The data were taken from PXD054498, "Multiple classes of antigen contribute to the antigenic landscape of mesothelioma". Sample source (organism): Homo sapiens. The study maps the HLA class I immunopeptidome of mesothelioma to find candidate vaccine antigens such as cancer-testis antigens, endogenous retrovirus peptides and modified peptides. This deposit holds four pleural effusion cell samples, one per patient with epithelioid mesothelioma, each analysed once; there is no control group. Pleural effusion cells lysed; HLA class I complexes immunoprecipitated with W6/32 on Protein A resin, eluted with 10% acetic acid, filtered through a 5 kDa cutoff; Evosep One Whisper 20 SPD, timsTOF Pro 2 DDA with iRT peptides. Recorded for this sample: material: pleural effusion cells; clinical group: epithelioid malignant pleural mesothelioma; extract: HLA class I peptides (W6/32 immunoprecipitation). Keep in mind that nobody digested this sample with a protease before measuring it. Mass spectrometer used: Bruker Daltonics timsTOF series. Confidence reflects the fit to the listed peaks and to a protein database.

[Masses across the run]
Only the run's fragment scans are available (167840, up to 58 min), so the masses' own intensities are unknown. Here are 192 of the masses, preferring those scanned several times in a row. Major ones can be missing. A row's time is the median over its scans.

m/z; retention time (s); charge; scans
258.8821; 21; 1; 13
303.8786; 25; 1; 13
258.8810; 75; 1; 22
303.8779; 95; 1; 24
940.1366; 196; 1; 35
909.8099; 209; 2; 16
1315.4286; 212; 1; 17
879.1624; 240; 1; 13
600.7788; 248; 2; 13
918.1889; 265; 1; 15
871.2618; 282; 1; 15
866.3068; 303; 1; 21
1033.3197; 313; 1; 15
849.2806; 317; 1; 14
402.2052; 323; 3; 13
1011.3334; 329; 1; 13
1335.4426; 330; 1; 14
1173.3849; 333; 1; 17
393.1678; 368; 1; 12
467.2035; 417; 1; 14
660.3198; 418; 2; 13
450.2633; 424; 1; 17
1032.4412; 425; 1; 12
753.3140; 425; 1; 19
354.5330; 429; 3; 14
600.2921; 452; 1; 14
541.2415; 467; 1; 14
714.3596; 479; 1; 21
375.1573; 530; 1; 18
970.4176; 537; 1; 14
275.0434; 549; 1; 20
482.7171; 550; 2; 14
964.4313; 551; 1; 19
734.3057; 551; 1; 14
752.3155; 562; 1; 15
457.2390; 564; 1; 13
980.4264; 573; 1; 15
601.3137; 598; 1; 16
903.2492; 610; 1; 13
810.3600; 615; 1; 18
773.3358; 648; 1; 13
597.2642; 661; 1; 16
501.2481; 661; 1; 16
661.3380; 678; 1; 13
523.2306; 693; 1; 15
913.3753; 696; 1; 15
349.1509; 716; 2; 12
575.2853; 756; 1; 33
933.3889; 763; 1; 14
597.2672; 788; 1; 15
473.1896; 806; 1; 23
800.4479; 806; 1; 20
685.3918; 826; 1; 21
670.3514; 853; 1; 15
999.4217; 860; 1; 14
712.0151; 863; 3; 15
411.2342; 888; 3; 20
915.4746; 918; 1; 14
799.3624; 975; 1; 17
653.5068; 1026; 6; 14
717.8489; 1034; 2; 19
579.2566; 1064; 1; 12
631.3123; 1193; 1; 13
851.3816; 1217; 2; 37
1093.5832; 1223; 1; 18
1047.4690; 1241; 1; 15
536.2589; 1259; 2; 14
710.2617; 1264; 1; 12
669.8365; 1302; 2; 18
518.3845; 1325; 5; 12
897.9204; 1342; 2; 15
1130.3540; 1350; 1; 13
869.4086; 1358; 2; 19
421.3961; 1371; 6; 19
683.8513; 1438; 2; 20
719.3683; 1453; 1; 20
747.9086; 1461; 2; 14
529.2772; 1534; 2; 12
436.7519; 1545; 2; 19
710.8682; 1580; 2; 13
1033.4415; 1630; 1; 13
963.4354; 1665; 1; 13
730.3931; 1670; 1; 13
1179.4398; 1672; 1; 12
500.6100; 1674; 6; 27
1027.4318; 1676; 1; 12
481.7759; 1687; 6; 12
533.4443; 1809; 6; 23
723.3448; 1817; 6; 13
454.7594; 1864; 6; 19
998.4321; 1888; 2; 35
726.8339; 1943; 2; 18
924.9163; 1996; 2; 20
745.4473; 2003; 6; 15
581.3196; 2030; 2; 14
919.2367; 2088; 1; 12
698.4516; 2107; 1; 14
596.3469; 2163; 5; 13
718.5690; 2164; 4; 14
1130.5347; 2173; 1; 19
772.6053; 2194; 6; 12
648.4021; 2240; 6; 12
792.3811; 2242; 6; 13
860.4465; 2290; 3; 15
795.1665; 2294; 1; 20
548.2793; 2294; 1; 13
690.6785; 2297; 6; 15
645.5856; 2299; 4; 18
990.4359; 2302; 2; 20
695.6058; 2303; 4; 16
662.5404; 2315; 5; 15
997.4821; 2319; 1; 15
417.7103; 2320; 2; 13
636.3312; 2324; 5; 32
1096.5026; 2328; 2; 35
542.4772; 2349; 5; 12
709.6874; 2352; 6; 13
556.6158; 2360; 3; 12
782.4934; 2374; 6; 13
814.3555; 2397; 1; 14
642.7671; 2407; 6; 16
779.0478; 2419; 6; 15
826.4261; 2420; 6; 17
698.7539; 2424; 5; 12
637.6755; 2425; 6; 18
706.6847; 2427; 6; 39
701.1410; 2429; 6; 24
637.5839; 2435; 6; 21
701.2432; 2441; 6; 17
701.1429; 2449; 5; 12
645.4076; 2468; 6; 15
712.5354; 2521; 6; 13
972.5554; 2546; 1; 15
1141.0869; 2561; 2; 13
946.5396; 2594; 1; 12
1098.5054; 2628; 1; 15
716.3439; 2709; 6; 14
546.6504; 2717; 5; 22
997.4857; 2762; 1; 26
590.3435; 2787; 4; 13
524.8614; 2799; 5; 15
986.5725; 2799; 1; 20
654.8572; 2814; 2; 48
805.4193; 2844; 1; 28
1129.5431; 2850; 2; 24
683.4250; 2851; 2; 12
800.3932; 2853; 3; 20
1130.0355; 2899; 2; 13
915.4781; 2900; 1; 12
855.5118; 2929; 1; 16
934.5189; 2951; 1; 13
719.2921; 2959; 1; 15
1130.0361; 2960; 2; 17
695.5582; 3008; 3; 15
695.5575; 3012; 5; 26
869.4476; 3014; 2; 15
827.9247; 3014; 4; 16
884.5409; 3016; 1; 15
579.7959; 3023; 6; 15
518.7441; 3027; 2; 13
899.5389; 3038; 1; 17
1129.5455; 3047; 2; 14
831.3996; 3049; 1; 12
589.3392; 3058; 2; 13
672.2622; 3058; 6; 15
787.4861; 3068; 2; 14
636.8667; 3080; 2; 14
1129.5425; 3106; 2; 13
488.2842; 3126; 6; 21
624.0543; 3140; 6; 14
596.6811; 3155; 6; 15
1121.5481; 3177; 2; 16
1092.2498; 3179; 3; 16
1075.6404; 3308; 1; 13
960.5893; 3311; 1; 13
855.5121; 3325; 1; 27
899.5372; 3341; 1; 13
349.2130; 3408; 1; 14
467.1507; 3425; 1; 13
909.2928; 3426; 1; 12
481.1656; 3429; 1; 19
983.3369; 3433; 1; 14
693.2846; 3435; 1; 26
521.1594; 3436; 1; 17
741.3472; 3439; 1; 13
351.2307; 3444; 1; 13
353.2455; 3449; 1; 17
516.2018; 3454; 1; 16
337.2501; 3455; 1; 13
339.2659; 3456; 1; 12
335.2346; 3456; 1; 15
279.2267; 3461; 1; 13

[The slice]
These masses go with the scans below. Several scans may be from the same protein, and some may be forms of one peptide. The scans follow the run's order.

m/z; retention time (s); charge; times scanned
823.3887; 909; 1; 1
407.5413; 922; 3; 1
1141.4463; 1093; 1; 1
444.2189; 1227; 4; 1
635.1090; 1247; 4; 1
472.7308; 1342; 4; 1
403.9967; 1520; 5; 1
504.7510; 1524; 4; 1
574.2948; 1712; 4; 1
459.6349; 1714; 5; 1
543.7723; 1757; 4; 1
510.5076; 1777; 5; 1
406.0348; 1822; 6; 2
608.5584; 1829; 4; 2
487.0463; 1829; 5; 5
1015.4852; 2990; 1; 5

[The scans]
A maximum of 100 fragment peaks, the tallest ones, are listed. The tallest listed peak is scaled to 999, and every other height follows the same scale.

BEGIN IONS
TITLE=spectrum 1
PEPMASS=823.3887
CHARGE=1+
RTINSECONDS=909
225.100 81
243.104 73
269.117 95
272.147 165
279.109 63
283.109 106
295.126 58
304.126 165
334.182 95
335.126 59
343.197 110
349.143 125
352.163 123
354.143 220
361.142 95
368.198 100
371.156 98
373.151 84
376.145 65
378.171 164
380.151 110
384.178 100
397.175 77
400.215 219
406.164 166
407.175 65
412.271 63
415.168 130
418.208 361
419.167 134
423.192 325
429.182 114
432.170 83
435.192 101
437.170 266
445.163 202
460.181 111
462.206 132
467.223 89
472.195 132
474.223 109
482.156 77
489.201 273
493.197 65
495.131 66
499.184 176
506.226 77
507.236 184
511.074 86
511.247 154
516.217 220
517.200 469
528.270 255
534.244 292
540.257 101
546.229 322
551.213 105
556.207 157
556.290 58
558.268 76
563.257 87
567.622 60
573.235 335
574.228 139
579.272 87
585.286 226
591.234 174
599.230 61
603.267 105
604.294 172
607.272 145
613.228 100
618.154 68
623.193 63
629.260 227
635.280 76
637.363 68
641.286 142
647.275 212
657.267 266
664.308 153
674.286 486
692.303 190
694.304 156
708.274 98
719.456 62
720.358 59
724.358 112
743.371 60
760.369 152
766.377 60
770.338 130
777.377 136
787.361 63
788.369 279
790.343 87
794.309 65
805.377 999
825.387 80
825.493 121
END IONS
Candidate: GYGQGAGTL
Estimated confidence: 99%
Fragment assignments:
805.38 p-H2O
674.29 b8-H2O
517.20 b6-NH3
573.24 b7-H2O
534.24 b6
528.27 y6-H2O
585.29 y7-H2O
516.22 b6-H2O
400.22 y5-H2O
692.30 b8
591.23 b7
406.16 b4
664.31 a8
574.23 b7-NH3
343.20 y4-H2O
563.26 a7
766.38 y8

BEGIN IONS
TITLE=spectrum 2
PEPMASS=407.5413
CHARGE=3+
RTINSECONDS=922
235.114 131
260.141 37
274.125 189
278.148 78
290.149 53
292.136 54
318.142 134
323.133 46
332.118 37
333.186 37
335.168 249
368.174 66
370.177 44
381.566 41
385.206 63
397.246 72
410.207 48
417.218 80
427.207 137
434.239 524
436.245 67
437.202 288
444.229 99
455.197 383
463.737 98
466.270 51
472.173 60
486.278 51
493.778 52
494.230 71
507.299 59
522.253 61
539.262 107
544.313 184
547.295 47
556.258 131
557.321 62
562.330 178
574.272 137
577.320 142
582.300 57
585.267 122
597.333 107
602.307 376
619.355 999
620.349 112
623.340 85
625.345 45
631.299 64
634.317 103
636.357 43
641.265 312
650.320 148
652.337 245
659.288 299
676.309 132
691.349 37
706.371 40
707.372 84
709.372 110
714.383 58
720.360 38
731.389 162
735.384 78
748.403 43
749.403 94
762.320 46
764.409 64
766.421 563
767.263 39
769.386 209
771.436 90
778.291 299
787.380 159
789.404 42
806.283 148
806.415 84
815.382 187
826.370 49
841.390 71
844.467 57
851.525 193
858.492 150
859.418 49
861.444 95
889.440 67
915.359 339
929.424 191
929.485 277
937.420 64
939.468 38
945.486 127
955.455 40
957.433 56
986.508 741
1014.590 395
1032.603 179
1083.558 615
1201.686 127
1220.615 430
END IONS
Candidate: HPGYFGKVGMK
Estimated confidence: 99%
Fragment assignments:
619.36 y6
986.51 y9
1083.56 y10
766.42 y7
434.24 y4
1220.62 p
455.20 b4
641.27 b6-H2O
659.29 b6
437.20 b4-H2O
929.49 y8
335.17 y3
769.39 b7-H2O
274.13 b3-H2O
562.33 y5
787.38 b7
650.32 internal PGYFGK
427.21 a4
318.14 y3-NH3
235.11 b2
620.35 y6 iso1
463.74 b9-NH3(2+)
749.40 y7-NH3
417.22 y4-NH3
278.15 y2
631.30 a6
292.14 b3
333.19 internal FGK
260.14 y2-H2O

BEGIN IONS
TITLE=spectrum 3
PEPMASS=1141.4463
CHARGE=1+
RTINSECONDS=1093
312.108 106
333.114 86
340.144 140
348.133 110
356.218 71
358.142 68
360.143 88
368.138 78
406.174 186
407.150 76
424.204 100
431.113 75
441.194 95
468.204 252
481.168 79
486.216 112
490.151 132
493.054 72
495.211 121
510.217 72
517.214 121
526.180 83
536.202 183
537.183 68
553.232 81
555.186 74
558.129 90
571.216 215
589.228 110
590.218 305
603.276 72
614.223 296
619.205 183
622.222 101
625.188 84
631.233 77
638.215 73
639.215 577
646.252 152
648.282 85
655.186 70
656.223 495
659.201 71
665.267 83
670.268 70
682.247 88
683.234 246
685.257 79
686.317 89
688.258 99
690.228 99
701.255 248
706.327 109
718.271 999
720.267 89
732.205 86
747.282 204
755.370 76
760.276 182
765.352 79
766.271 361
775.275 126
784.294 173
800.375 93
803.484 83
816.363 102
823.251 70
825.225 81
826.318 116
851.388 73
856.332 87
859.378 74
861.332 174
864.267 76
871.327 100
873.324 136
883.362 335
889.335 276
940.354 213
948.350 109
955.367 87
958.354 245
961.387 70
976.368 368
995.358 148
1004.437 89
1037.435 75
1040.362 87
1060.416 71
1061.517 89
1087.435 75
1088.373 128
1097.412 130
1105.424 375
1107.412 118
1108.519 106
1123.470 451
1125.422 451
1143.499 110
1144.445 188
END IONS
Candidate: EEVQCEGNSF
Estimated confidence: 99%
Fragment assignments:
718.27 b6
976.37 b9
883.36 y8
889.34 b8
958.35 b9-H2O
571.22 b5-H2O
406.17 y4-H2O
536.20 y5-NH3
861.33 a8
784.29 y7
486.22 b4
589.23 b5
871.33 b8-H2O

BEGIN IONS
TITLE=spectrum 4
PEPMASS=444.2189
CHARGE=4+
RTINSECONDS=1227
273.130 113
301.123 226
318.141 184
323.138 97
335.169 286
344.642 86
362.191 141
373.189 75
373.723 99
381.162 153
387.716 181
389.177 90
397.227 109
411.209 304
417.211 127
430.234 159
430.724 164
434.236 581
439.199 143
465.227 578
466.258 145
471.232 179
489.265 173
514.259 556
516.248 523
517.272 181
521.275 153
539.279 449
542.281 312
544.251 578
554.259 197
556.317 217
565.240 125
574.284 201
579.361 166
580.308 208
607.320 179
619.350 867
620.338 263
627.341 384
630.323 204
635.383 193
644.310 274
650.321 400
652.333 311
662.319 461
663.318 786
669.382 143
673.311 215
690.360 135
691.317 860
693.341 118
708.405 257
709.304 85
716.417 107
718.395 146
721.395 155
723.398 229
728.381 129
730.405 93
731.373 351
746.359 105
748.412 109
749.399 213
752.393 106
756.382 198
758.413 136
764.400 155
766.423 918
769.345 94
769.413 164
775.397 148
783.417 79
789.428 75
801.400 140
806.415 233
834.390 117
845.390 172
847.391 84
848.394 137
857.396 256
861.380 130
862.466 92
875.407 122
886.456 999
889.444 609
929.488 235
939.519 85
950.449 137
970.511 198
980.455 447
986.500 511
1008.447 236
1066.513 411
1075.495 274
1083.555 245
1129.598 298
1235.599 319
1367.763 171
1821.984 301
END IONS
Compared with scan 2, the neutral mass is about 553.24 Da heavier. Recurring here: scan 2's y3, y4, y6, y7, y8, y9 and y10. Shifted by that mass: that scan's b3 to 845.39 (b7 here), b4 to 1008.45 (b8 here).
Candidate: FDKYHPGYFGKVGMK
Estimated confidence: 99%
Fragment assignments:
766.42 y7
619.35 y6
691.32 b5
663.32 a5
434.24 y4
544.25 internal DKYH
986.50 y9
662.32 b11-NH3(2+)
980.46 a8
1066.51 y10-NH3
650.32 internal PGYFGK
542.28 y10(2+)
335.17 y3
1083.56 y10
1008.45 b8
929.49 y8
673.31 b5-H2O
749.40 y7-NH3
756.38 y13(2+)
554.26 b4
318.14 y3-NH3
845.39 b7
417.21 y4-NH3
373.19 b3-H2O

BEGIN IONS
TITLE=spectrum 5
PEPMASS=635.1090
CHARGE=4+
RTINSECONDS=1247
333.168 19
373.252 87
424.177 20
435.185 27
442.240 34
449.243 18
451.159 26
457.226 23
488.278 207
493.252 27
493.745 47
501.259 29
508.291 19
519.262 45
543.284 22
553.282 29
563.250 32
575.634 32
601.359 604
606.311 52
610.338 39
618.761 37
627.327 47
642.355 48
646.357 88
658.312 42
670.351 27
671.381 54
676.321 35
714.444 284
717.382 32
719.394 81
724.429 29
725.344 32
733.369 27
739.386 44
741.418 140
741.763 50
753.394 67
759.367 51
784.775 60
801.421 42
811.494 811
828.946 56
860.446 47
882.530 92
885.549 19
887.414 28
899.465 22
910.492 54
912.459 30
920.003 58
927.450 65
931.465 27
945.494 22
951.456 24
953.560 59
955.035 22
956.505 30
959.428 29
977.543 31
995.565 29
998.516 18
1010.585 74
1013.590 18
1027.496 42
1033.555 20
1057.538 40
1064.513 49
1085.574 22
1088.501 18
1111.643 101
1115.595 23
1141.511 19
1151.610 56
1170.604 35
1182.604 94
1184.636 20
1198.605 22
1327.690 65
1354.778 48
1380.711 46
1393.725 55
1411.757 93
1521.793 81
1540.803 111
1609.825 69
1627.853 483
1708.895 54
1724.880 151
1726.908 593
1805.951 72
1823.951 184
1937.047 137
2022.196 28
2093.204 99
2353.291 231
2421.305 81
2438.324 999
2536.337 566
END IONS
Candidate: VSEQTRVNAAKNKTGAAPIIDVVR
Estimated confidence: 99%
Fragment assignments:
2438.32 y23
811.49 y7
601.36 y5
1726.91 b17
714.44 y6
488.28 y4
1823.95 b18
1937.05 b19
1111.64 y11
882.53 y8
646.36 b19(3+)
373.25 y3
2421.31 y23-NH3
1010.59 y10
1805.95 b18-H2O
953.56 y9
1708.90 b17-H2O
610.34 y23(4+)
493.25 b9(2+)
1184.64 b11

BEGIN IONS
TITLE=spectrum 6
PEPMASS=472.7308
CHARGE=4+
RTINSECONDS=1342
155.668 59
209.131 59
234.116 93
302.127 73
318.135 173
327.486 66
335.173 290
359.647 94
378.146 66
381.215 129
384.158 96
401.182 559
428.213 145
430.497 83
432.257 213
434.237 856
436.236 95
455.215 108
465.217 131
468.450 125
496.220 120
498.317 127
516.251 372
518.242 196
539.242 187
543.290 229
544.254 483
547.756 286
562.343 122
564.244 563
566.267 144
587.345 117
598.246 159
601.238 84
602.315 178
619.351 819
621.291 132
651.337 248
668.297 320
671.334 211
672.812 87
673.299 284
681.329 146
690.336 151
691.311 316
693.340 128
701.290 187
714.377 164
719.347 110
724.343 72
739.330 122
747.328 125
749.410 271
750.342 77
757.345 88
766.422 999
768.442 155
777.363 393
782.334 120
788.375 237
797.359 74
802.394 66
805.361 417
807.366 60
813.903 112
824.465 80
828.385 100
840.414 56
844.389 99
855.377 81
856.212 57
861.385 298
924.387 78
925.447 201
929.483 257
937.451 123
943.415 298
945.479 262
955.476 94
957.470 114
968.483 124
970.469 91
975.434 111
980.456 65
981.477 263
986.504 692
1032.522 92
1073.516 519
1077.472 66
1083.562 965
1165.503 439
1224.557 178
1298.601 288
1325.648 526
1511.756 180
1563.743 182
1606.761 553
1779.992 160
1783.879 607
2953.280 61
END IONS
Relative to scan 4, the neutral mass is about 114.05 Da heavier. Recurring here: scan 4's y3, y4, y6, y7, y8, y9 and y10. Shifted by that mass: that scan's b4 to 668.30 (b5 here), b5 to 805.36 (b6 here).
Candidate: NFDKYHPGYFGKVGMK
Estimated confidence: 99%
Fragment assignments:
766.42 y7
1083.56 y10
434.24 y4
619.35 y6
986.50 y9
544.25 internal DKYH
805.36 b6
777.36 b13(2+)
668.30 b5
335.17 y3
749.41 y7-NH3
929.48 y8
432.26 internal FGKV
1511.76 y13
602.32 y6-NH3
318.14 y3-NH3
562.34 y5
813.90 y14(2+)
719.35 b12-NH3(2+)
234.12 a2
797.36 b14-NH3(2+)

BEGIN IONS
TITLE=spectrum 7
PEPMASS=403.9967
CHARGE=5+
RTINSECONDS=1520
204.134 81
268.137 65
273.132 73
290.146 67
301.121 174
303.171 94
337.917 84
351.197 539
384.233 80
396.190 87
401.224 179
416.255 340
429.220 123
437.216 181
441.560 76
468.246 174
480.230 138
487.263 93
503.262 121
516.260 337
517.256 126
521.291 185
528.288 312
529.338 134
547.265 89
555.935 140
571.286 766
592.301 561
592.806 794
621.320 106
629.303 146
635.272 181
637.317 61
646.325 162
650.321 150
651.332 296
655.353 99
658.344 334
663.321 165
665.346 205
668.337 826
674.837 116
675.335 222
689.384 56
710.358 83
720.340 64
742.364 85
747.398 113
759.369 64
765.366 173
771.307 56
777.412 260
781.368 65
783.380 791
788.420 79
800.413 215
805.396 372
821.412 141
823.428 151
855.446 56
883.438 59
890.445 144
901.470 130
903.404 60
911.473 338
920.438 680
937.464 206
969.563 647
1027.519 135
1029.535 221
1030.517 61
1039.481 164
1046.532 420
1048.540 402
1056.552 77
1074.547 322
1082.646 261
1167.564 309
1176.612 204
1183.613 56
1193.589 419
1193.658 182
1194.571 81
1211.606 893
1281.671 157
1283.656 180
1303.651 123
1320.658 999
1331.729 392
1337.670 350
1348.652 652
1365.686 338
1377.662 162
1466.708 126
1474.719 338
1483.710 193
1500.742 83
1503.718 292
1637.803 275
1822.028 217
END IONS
Candidate: HHRINFDKYHPGYFGK
Estimated confidence: 90%
Fragment assignments:
1320.66 a10
1211.61 b9
668.34 y6
571.29 y5
920.44 b7
1348.65 b10
351.20 y3
1193.59 b9-H2O
1048.54 b8
805.40 b6
516.26 b8-NH3(2+)
658.34 b5
777.41 a6
521.29 internal HRIN
555.94 b13(3+)
429.22 internal KYH
674.84 b10(2+)
204.13 y2
1194.57 b9-NH3
384.23 internal RIN
1030.52 b8-H2O
903.40 b7-NH3
1183.61 a9

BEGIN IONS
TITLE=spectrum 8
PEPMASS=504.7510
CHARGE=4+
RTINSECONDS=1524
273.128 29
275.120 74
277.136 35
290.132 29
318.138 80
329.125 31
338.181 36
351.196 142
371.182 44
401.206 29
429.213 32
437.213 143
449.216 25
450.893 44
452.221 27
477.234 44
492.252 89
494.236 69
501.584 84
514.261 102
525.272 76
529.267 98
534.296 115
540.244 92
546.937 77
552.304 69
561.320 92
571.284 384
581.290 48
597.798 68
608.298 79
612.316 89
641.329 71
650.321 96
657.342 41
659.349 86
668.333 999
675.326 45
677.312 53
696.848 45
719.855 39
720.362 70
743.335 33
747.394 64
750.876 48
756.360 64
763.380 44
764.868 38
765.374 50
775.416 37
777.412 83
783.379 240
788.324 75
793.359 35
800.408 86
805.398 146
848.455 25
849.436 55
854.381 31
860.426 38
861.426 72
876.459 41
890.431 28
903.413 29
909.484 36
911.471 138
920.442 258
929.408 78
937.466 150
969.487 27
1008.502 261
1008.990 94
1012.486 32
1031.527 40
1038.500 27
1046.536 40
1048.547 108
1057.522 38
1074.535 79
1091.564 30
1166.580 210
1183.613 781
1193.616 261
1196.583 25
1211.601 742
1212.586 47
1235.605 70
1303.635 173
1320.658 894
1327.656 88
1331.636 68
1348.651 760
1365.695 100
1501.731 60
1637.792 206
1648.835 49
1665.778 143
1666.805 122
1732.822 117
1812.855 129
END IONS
The same neutral mass as scan 7, in a different charge state and at about the same time. The peaks in common include scan 7's b6, b7, b8, b9, b10, y3, y5 and y6.
Candidate: HHRINFDKYHPGYFGK
Estimated confidence: 99%
Fragment assignments:
668.33 y6
1320.66 a10
1183.61 a9
1348.65 b10
1211.60 b9
571.28 y5
1008.50 p(2+)
1193.62 b9-H2O
920.44 b7
1637.79 a13
805.40 b6
1665.78 b13
351.20 y3
1812.86 b14
1666.81 b13 iso1
1048.55 b8
514.26 y4
529.27 y13(3+)
1008.99 p(2+) iso1
501.58 b12(3+)
777.41 a6
318.14 internal PGY
275.12 b2
641.33 b5-NH3
1331.64 b10-NH3
597.80 b9-NH3(2+)
581.29 y14(3+)
1212.59 b9 iso1
1031.53 b8-NH3
743.34 b12-NH3(2+)
903.41 b7-NH3
452.22 b7-NH3(2+)

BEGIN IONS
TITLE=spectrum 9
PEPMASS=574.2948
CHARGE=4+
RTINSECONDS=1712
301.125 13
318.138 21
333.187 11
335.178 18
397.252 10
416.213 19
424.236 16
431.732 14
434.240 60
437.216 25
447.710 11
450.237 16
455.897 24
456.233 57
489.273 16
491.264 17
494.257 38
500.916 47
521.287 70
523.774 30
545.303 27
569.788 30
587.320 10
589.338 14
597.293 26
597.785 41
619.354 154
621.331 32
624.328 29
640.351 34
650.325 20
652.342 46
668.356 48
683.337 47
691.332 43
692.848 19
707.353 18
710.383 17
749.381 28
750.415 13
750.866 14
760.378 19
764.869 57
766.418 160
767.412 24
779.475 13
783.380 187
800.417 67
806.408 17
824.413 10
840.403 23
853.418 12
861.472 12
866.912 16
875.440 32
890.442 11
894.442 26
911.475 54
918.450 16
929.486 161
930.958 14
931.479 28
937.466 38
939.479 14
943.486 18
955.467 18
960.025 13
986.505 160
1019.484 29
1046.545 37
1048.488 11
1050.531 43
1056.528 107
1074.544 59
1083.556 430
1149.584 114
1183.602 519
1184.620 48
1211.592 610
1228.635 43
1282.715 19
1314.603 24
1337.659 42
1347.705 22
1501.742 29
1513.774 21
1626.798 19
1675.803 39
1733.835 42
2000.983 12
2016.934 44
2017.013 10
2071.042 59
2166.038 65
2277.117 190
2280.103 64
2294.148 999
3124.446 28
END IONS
Compared with scan 6, this peptide measures about 406.26 Da heavier. Recurring here: scan 6's y4, y6, y7, y8, y9 and y10. Moved by the same mass: scan 6's b5 to 1074.54 (b8 here), b6 to 1211.59 (b9 here).
Candidate: HRINFDKYHPGYFGKVGMK
Estimated confidence: 99%
Fragment assignments:
2294.15 p
1211.59 b9
1183.60 a9
1083.56 y10
783.38 b6
929.49 y8
766.42 y7
986.51 y9
619.35 y6
1056.53 b8-H2O
521.29 b4
434.24 y4
1074.54 b8
764.87 b12(2+)
911.48 b7
1184.62 a9 iso1
668.36 b5
683.34 b11(2+)
597.79 b9-NH3(2+)
1675.80 b13
1046.55 a8
569.79 p-H2O(4+)
545.30 y5-NH3
597.29 b9-H2O(2+)
894.44 b7-NH3
455.90 b11(3+)
767.41 y7 iso1
318.14 internal PGY
650.33 internal PGYFGK
1626.80 y14
866.91 b14(2+)
930.96 b15(2+)
301.13 internal YH
2000.98 y17
333.19 internal FGK
2017.01 b17

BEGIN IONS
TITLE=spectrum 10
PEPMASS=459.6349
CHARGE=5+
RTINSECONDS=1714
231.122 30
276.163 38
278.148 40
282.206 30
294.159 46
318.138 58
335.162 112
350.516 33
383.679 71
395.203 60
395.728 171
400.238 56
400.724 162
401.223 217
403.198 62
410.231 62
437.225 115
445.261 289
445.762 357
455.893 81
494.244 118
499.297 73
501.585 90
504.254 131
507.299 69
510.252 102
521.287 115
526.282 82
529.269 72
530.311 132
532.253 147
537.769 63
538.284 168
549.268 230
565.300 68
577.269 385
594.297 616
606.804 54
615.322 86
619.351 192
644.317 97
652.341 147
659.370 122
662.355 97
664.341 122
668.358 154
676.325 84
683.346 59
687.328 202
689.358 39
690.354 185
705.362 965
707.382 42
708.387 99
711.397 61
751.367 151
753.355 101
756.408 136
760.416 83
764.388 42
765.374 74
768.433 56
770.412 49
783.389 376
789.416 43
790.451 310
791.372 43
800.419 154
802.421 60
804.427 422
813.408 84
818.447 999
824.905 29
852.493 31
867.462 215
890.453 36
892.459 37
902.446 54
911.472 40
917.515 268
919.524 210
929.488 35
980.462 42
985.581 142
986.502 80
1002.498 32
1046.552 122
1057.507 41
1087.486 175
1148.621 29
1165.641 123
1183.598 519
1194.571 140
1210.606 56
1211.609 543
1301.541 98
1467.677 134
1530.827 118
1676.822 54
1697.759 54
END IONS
The same neutral mass as scan 9, in a different charge state and at about the same time. Shared peaks include that scan's b6, b7, b9, b11(2+), b11(3+), y6, y8 and y9.
Candidate: HRINFDKYHPGYFGKVGMK
Estimated confidence: 99%
Fragment assignments:
1211.61 b9
1183.60 a9
783.39 b6
619.35 y6
668.36 b5
1194.57 b9-NH3
756.41 y13(2+)
504.25 b4-NH3
521.29 b4
335.16 y3
510.25 b12(3+)
455.89 b11(3+)
986.50 y9
765.37 b6-H2O
529.27 b8-NH3(2+)
383.68 b6-NH3(2+)
537.77 b8(2+)
683.35 b11(2+)
318.14 y3-NH3
294.16 b2
980.46 b16(2+)
1057.51 b8-NH3
911.47 b7
278.15 y2
276.16 b2-H2O
929.49 y8

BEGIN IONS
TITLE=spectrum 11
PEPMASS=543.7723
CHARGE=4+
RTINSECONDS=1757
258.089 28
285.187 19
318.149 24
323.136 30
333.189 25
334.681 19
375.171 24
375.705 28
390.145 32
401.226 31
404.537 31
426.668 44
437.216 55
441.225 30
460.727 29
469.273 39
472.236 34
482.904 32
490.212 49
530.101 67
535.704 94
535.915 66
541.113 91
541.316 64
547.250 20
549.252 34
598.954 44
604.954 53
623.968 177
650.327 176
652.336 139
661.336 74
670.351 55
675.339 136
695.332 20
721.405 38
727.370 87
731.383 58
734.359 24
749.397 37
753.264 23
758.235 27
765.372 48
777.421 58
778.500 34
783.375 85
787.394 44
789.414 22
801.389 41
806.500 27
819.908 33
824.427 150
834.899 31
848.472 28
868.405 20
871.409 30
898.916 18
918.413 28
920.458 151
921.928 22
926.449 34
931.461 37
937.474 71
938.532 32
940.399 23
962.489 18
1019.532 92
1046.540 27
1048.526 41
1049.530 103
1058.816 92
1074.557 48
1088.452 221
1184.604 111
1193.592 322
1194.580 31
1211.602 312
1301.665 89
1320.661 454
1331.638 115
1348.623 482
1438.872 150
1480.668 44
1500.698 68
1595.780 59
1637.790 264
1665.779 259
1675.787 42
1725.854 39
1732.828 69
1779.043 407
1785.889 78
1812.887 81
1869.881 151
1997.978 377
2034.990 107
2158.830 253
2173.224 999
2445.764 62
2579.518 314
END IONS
Compared with scan 8, this peptide measures about 156.09 Da heavier. Recurring here: scan 8's b7, b8, b9, b10, b13 and b14. Shifted by that mass: that scan's y4 to 670.35 (y6 here), y5 to 727.37 (y7 here), y6 to 824.43 (y8 here).
Candidate: HHRINFDKYHPGYFGKVG
Estimated confidence: 99%
Fragment assignments:
1348.62 b10
1320.66 a10
1997.98 b16
1193.59 b9-H2O
1211.60 b9
1637.79 a13
1665.78 b13
623.97 b15(3+)
650.33 internal PGYFGK
920.46 b7
1869.88 b15
824.43 y8
675.34 y12-H2O(2+)
1331.64 b10-NH3
2034.99 y17
727.37 y7
1812.89 b14
670.35 y6
604.95 b14(3+)
787.39 b6-H2O
1048.53 b8
926.45 b15-H2O(2+)
1194.58 b9-NH3
404.54 b9(3+)
871.41 y15(2+)
460.73 b7(2+)
333.19 internal FGK
285.19 y3-H2O

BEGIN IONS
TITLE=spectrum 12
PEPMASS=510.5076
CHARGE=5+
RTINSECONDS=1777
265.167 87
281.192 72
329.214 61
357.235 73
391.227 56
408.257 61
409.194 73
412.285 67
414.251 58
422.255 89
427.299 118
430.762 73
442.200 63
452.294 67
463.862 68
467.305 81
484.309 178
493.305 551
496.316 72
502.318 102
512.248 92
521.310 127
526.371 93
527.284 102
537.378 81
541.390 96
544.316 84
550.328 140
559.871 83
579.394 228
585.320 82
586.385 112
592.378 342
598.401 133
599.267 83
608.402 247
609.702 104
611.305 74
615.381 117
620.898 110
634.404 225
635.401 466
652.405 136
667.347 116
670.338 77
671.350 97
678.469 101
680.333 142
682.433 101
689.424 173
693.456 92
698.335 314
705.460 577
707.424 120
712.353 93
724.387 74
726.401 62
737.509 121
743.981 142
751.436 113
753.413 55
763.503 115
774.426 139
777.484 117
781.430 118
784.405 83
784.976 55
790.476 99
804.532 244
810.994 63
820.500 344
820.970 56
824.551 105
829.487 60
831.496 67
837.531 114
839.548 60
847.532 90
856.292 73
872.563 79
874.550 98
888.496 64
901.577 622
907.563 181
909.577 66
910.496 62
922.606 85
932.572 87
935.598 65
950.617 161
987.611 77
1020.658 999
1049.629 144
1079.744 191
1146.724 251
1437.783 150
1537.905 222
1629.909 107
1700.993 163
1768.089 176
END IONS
Candidate: SGYYKVLGKGKLPKQPVIVKAKF
Estimated confidence: 90%
Fragment assignments:
901.58 y8
705.46 y6
493.31 y4
592.38 y5
698.34 b6
608.40 internal PVIVKA
804.53 y7
680.33 b6-H2O
550.33 internal PKQPV
427.30 internal KGKL
615.38 b17(3+)
751.44 b14-H2O(2+)
1629.91 b15-H2O
527.28 b10(2+)
512.25 internal GYYK
693.46 y19(3+)
599.27 b5
537.38 internal PVIVK
412.29 internal IVKA
391.23 internal YKV

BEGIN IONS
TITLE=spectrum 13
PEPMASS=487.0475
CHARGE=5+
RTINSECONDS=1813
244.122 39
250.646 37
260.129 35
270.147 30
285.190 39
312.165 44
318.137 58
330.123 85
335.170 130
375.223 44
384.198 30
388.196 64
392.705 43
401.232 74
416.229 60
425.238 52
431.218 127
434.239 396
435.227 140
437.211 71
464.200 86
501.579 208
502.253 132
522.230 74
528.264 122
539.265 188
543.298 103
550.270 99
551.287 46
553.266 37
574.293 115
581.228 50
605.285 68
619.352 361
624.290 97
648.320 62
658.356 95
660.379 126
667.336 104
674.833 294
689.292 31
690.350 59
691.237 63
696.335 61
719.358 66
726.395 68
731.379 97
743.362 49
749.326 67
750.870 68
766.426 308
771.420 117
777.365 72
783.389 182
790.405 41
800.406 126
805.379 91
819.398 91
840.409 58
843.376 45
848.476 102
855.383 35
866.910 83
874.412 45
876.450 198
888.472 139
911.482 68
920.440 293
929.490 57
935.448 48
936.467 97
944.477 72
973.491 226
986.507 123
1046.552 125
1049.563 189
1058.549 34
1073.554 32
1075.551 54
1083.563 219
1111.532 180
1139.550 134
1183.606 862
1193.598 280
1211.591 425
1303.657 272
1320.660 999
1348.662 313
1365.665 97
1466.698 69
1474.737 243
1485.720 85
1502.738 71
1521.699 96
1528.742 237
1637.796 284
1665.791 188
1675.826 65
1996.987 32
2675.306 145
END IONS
Relative to scan 9, the neutral mass is about 137.05 Da heavier. The peaks in common include scan 9's y4, y6, y7, y8, y9 and y10. Moved by the same mass, divided by the ion's charge: scan 9's b6 to 920.44 (b7 here), b8 to 1211.59 (b9 here), b9 to 1348.66 (b10 here), b11(3+) to 501.58 (b12(3+) here), b14(2+) to 935.45 (b15(2+) here).
Candidate: HHRINFDKYHPGYFGKVGMK
Estimated confidence: 99%
Fragment assignments:
1320.66 a10
1183.61 a9
1211.59 b9
434.24 y4
619.35 y6
1348.66 b10
766.43 y7
674.83 b10(2+)
920.44 b7
1637.80 a13
1193.60 b9-H2O
1474.74 a12
1083.56 y10
501.58 b12(3+)
1665.79 b13
335.17 y3
431.22 b3
986.51 y9
658.36 b5
805.38 y14-NH3(2+)
1485.72 b12-NH3
522.23 internal PGYFG
944.48 y16(2+)
1502.74 b12
416.23 y4-H2O
929.49 y8
743.36 b12-NH3(2+)
935.45 b15(2+)
285.19 internal GKV

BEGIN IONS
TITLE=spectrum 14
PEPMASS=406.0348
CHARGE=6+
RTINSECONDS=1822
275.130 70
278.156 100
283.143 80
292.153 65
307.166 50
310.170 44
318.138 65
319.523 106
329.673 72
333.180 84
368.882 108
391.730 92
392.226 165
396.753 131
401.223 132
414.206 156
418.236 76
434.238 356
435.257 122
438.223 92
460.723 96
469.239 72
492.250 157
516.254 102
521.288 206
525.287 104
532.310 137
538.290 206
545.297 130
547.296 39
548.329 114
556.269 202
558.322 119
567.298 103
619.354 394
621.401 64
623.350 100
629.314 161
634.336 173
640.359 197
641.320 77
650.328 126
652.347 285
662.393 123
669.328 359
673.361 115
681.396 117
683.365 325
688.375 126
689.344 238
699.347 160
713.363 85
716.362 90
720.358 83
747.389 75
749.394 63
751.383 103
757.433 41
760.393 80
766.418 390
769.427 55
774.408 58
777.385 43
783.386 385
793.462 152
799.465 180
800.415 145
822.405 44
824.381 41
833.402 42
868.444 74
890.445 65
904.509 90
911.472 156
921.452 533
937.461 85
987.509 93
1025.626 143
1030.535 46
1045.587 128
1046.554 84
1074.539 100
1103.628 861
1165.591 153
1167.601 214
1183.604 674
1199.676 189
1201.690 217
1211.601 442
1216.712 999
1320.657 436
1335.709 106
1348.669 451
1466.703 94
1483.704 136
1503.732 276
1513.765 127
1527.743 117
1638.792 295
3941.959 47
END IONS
Same neutral mass as scan 13, in a different charge state and at about the same time. Recurring here: that scan's b9, b10, y4, y6 and y7.
Candidate: HHRINFDKYHPGYFGKVGMK
Estimated confidence: 90%
Fragment assignments:
1183.60 a9
1348.67 b10
1211.60 b9
1320.66 a10
619.35 y6
766.42 y7
434.24 y4
640.36 b5-H2O
414.21 b3-NH3
545.30 y5-NH3
516.25 b8-NH3(2+)
278.16 y2
460.72 b7(2+)
641.32 b5-NH3
329.67 b5(2+)
275.13 b2
318.14 y3-NH3
749.39 y7-NH3
1030.54 b8-H2O
310.17 y6(2+)
833.40 b13(2+)
824.38 b13-H2O(2+)

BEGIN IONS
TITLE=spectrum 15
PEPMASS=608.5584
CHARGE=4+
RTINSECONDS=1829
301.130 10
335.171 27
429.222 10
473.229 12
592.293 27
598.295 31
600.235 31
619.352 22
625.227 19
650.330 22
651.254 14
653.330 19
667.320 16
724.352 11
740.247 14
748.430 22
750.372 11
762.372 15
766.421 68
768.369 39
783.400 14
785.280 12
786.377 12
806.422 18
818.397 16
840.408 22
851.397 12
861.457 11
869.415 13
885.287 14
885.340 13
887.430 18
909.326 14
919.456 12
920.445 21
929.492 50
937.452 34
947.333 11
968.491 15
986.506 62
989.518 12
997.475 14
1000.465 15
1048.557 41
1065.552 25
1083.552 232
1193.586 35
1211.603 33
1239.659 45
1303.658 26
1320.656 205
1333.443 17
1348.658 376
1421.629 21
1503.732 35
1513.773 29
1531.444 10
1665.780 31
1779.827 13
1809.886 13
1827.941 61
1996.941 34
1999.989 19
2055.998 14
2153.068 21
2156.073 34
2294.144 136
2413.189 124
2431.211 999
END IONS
The same neutral mass as scan 13, at another charge and at about the same time. Shared peaks include scan 13's b10, b13, y3, y6, y7, y8, y9 and y10.
Candidate: HHRINFDKYHPGYFGKVGMK
Estimated confidence: 99%
Fragment assignments:
2431.21 p
1348.66 b10
1083.55 y10
1320.66 a10
2294.14 y19
766.42 y7
986.51 y9
929.49 y8
1048.56 b8
1193.59 b9-H2O
1211.60 b9
1665.78 b13
335.17 y3
619.35 y6
650.33 internal PGYFGK
920.45 b7
887.43 y15(2+)
762.37 b19(3+)
429.22 internal KYH

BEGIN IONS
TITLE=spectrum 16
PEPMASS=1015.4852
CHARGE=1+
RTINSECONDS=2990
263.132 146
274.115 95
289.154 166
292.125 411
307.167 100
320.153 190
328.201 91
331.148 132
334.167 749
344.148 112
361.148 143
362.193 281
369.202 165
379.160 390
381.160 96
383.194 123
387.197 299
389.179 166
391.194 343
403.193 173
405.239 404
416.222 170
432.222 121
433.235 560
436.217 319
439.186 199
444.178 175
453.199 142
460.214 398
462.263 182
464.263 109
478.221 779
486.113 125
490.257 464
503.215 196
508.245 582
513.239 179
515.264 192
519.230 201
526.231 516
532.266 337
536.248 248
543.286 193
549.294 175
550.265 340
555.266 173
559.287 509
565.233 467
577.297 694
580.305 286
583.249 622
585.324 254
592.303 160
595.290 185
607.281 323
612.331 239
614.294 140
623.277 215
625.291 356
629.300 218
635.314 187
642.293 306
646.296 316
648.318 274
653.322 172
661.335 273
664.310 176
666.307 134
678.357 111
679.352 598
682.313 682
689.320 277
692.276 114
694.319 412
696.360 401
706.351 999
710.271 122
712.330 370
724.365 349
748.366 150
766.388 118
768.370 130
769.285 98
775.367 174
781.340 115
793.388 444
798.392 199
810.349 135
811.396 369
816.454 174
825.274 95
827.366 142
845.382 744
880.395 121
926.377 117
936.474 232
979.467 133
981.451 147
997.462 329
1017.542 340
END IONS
Candidate: AVYVGSFSW
Estimated confidence: 99%
Fragment assignments:
706.35 b7-H2O
334.17 b3
845.38 y7
577.30 b6
682.31 y6
583.25 y5
433.24 b4
526.23 y4
559.29 b6-H2O
565.23 y5-H2O
490.26 b5
793.39 b8-H2O
292.13 y2
696.36 a7
379.16 internal GSFS
811.40 b8
724.37 b7
391.19 internal VGSF
997.46 p-H2O
439.19 y3
320.15 internal YVG
462.26 a5
664.31 y6-H2O
549.29 a6
827.37 y7-H2O
274.12 y2-H2O

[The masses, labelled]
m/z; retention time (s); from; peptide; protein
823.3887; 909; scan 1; GYGQGAGTL; CSRP1 (or a close relative)
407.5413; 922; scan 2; HPGYFGKVGMK; RPL27A
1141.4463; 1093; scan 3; EEVQCEGNSF; CSRP1
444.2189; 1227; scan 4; FDKYHPGYFGKVGMK; RPL27A
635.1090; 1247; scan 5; VSEQTRVNAAKNKTGAAPIIDVVR; RPL27A
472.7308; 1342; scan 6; NFDKYHPGYFGKVGMK; RPL27A
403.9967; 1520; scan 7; HHRINFDKYHPGYFGK; RPL27A
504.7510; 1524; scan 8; HHRINFDKYHPGYFGK; RPL27A
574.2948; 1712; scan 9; HRINFDKYHPGYFGKVGMK; RPL27A
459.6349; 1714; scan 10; HRINFDKYHPGYFGKVGMK; RPL27A
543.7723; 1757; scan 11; HHRINFDKYHPGYFGKVG; RPL27A
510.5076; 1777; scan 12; SGYYKVLGKGKLPKQPVIVKAKF; RPL27A
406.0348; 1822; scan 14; HHRINFDKYHPGYFGKVGMK; RPL27A
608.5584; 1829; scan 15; HHRINFDKYHPGYFGKVGMK; RPL27A
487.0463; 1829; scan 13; HHRINFDKYHPGYFGKVGMK; RPL27A
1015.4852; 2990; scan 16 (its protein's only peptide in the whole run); AVYVGSFSW; CPSF7 (rests on one peptide)

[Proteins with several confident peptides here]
- Scans 1 and 3: 2 peptides of Cysteine and glycine-rich protein 1 (CSRP1, P21291). These scans cover residues 21-30 and 72-80 of its 193 residues. 1 of the peptides could also come from a close relative.
- Scans 2, 4, 5, 6, 7, 8, 9, 10, 11, 12, 13, 14 and 15: 9 peptides of Large ribosomal subunit protein uL15 (RPL27A, P46776). These scans cover residues 40-59 and 82-128 of its 148 residues.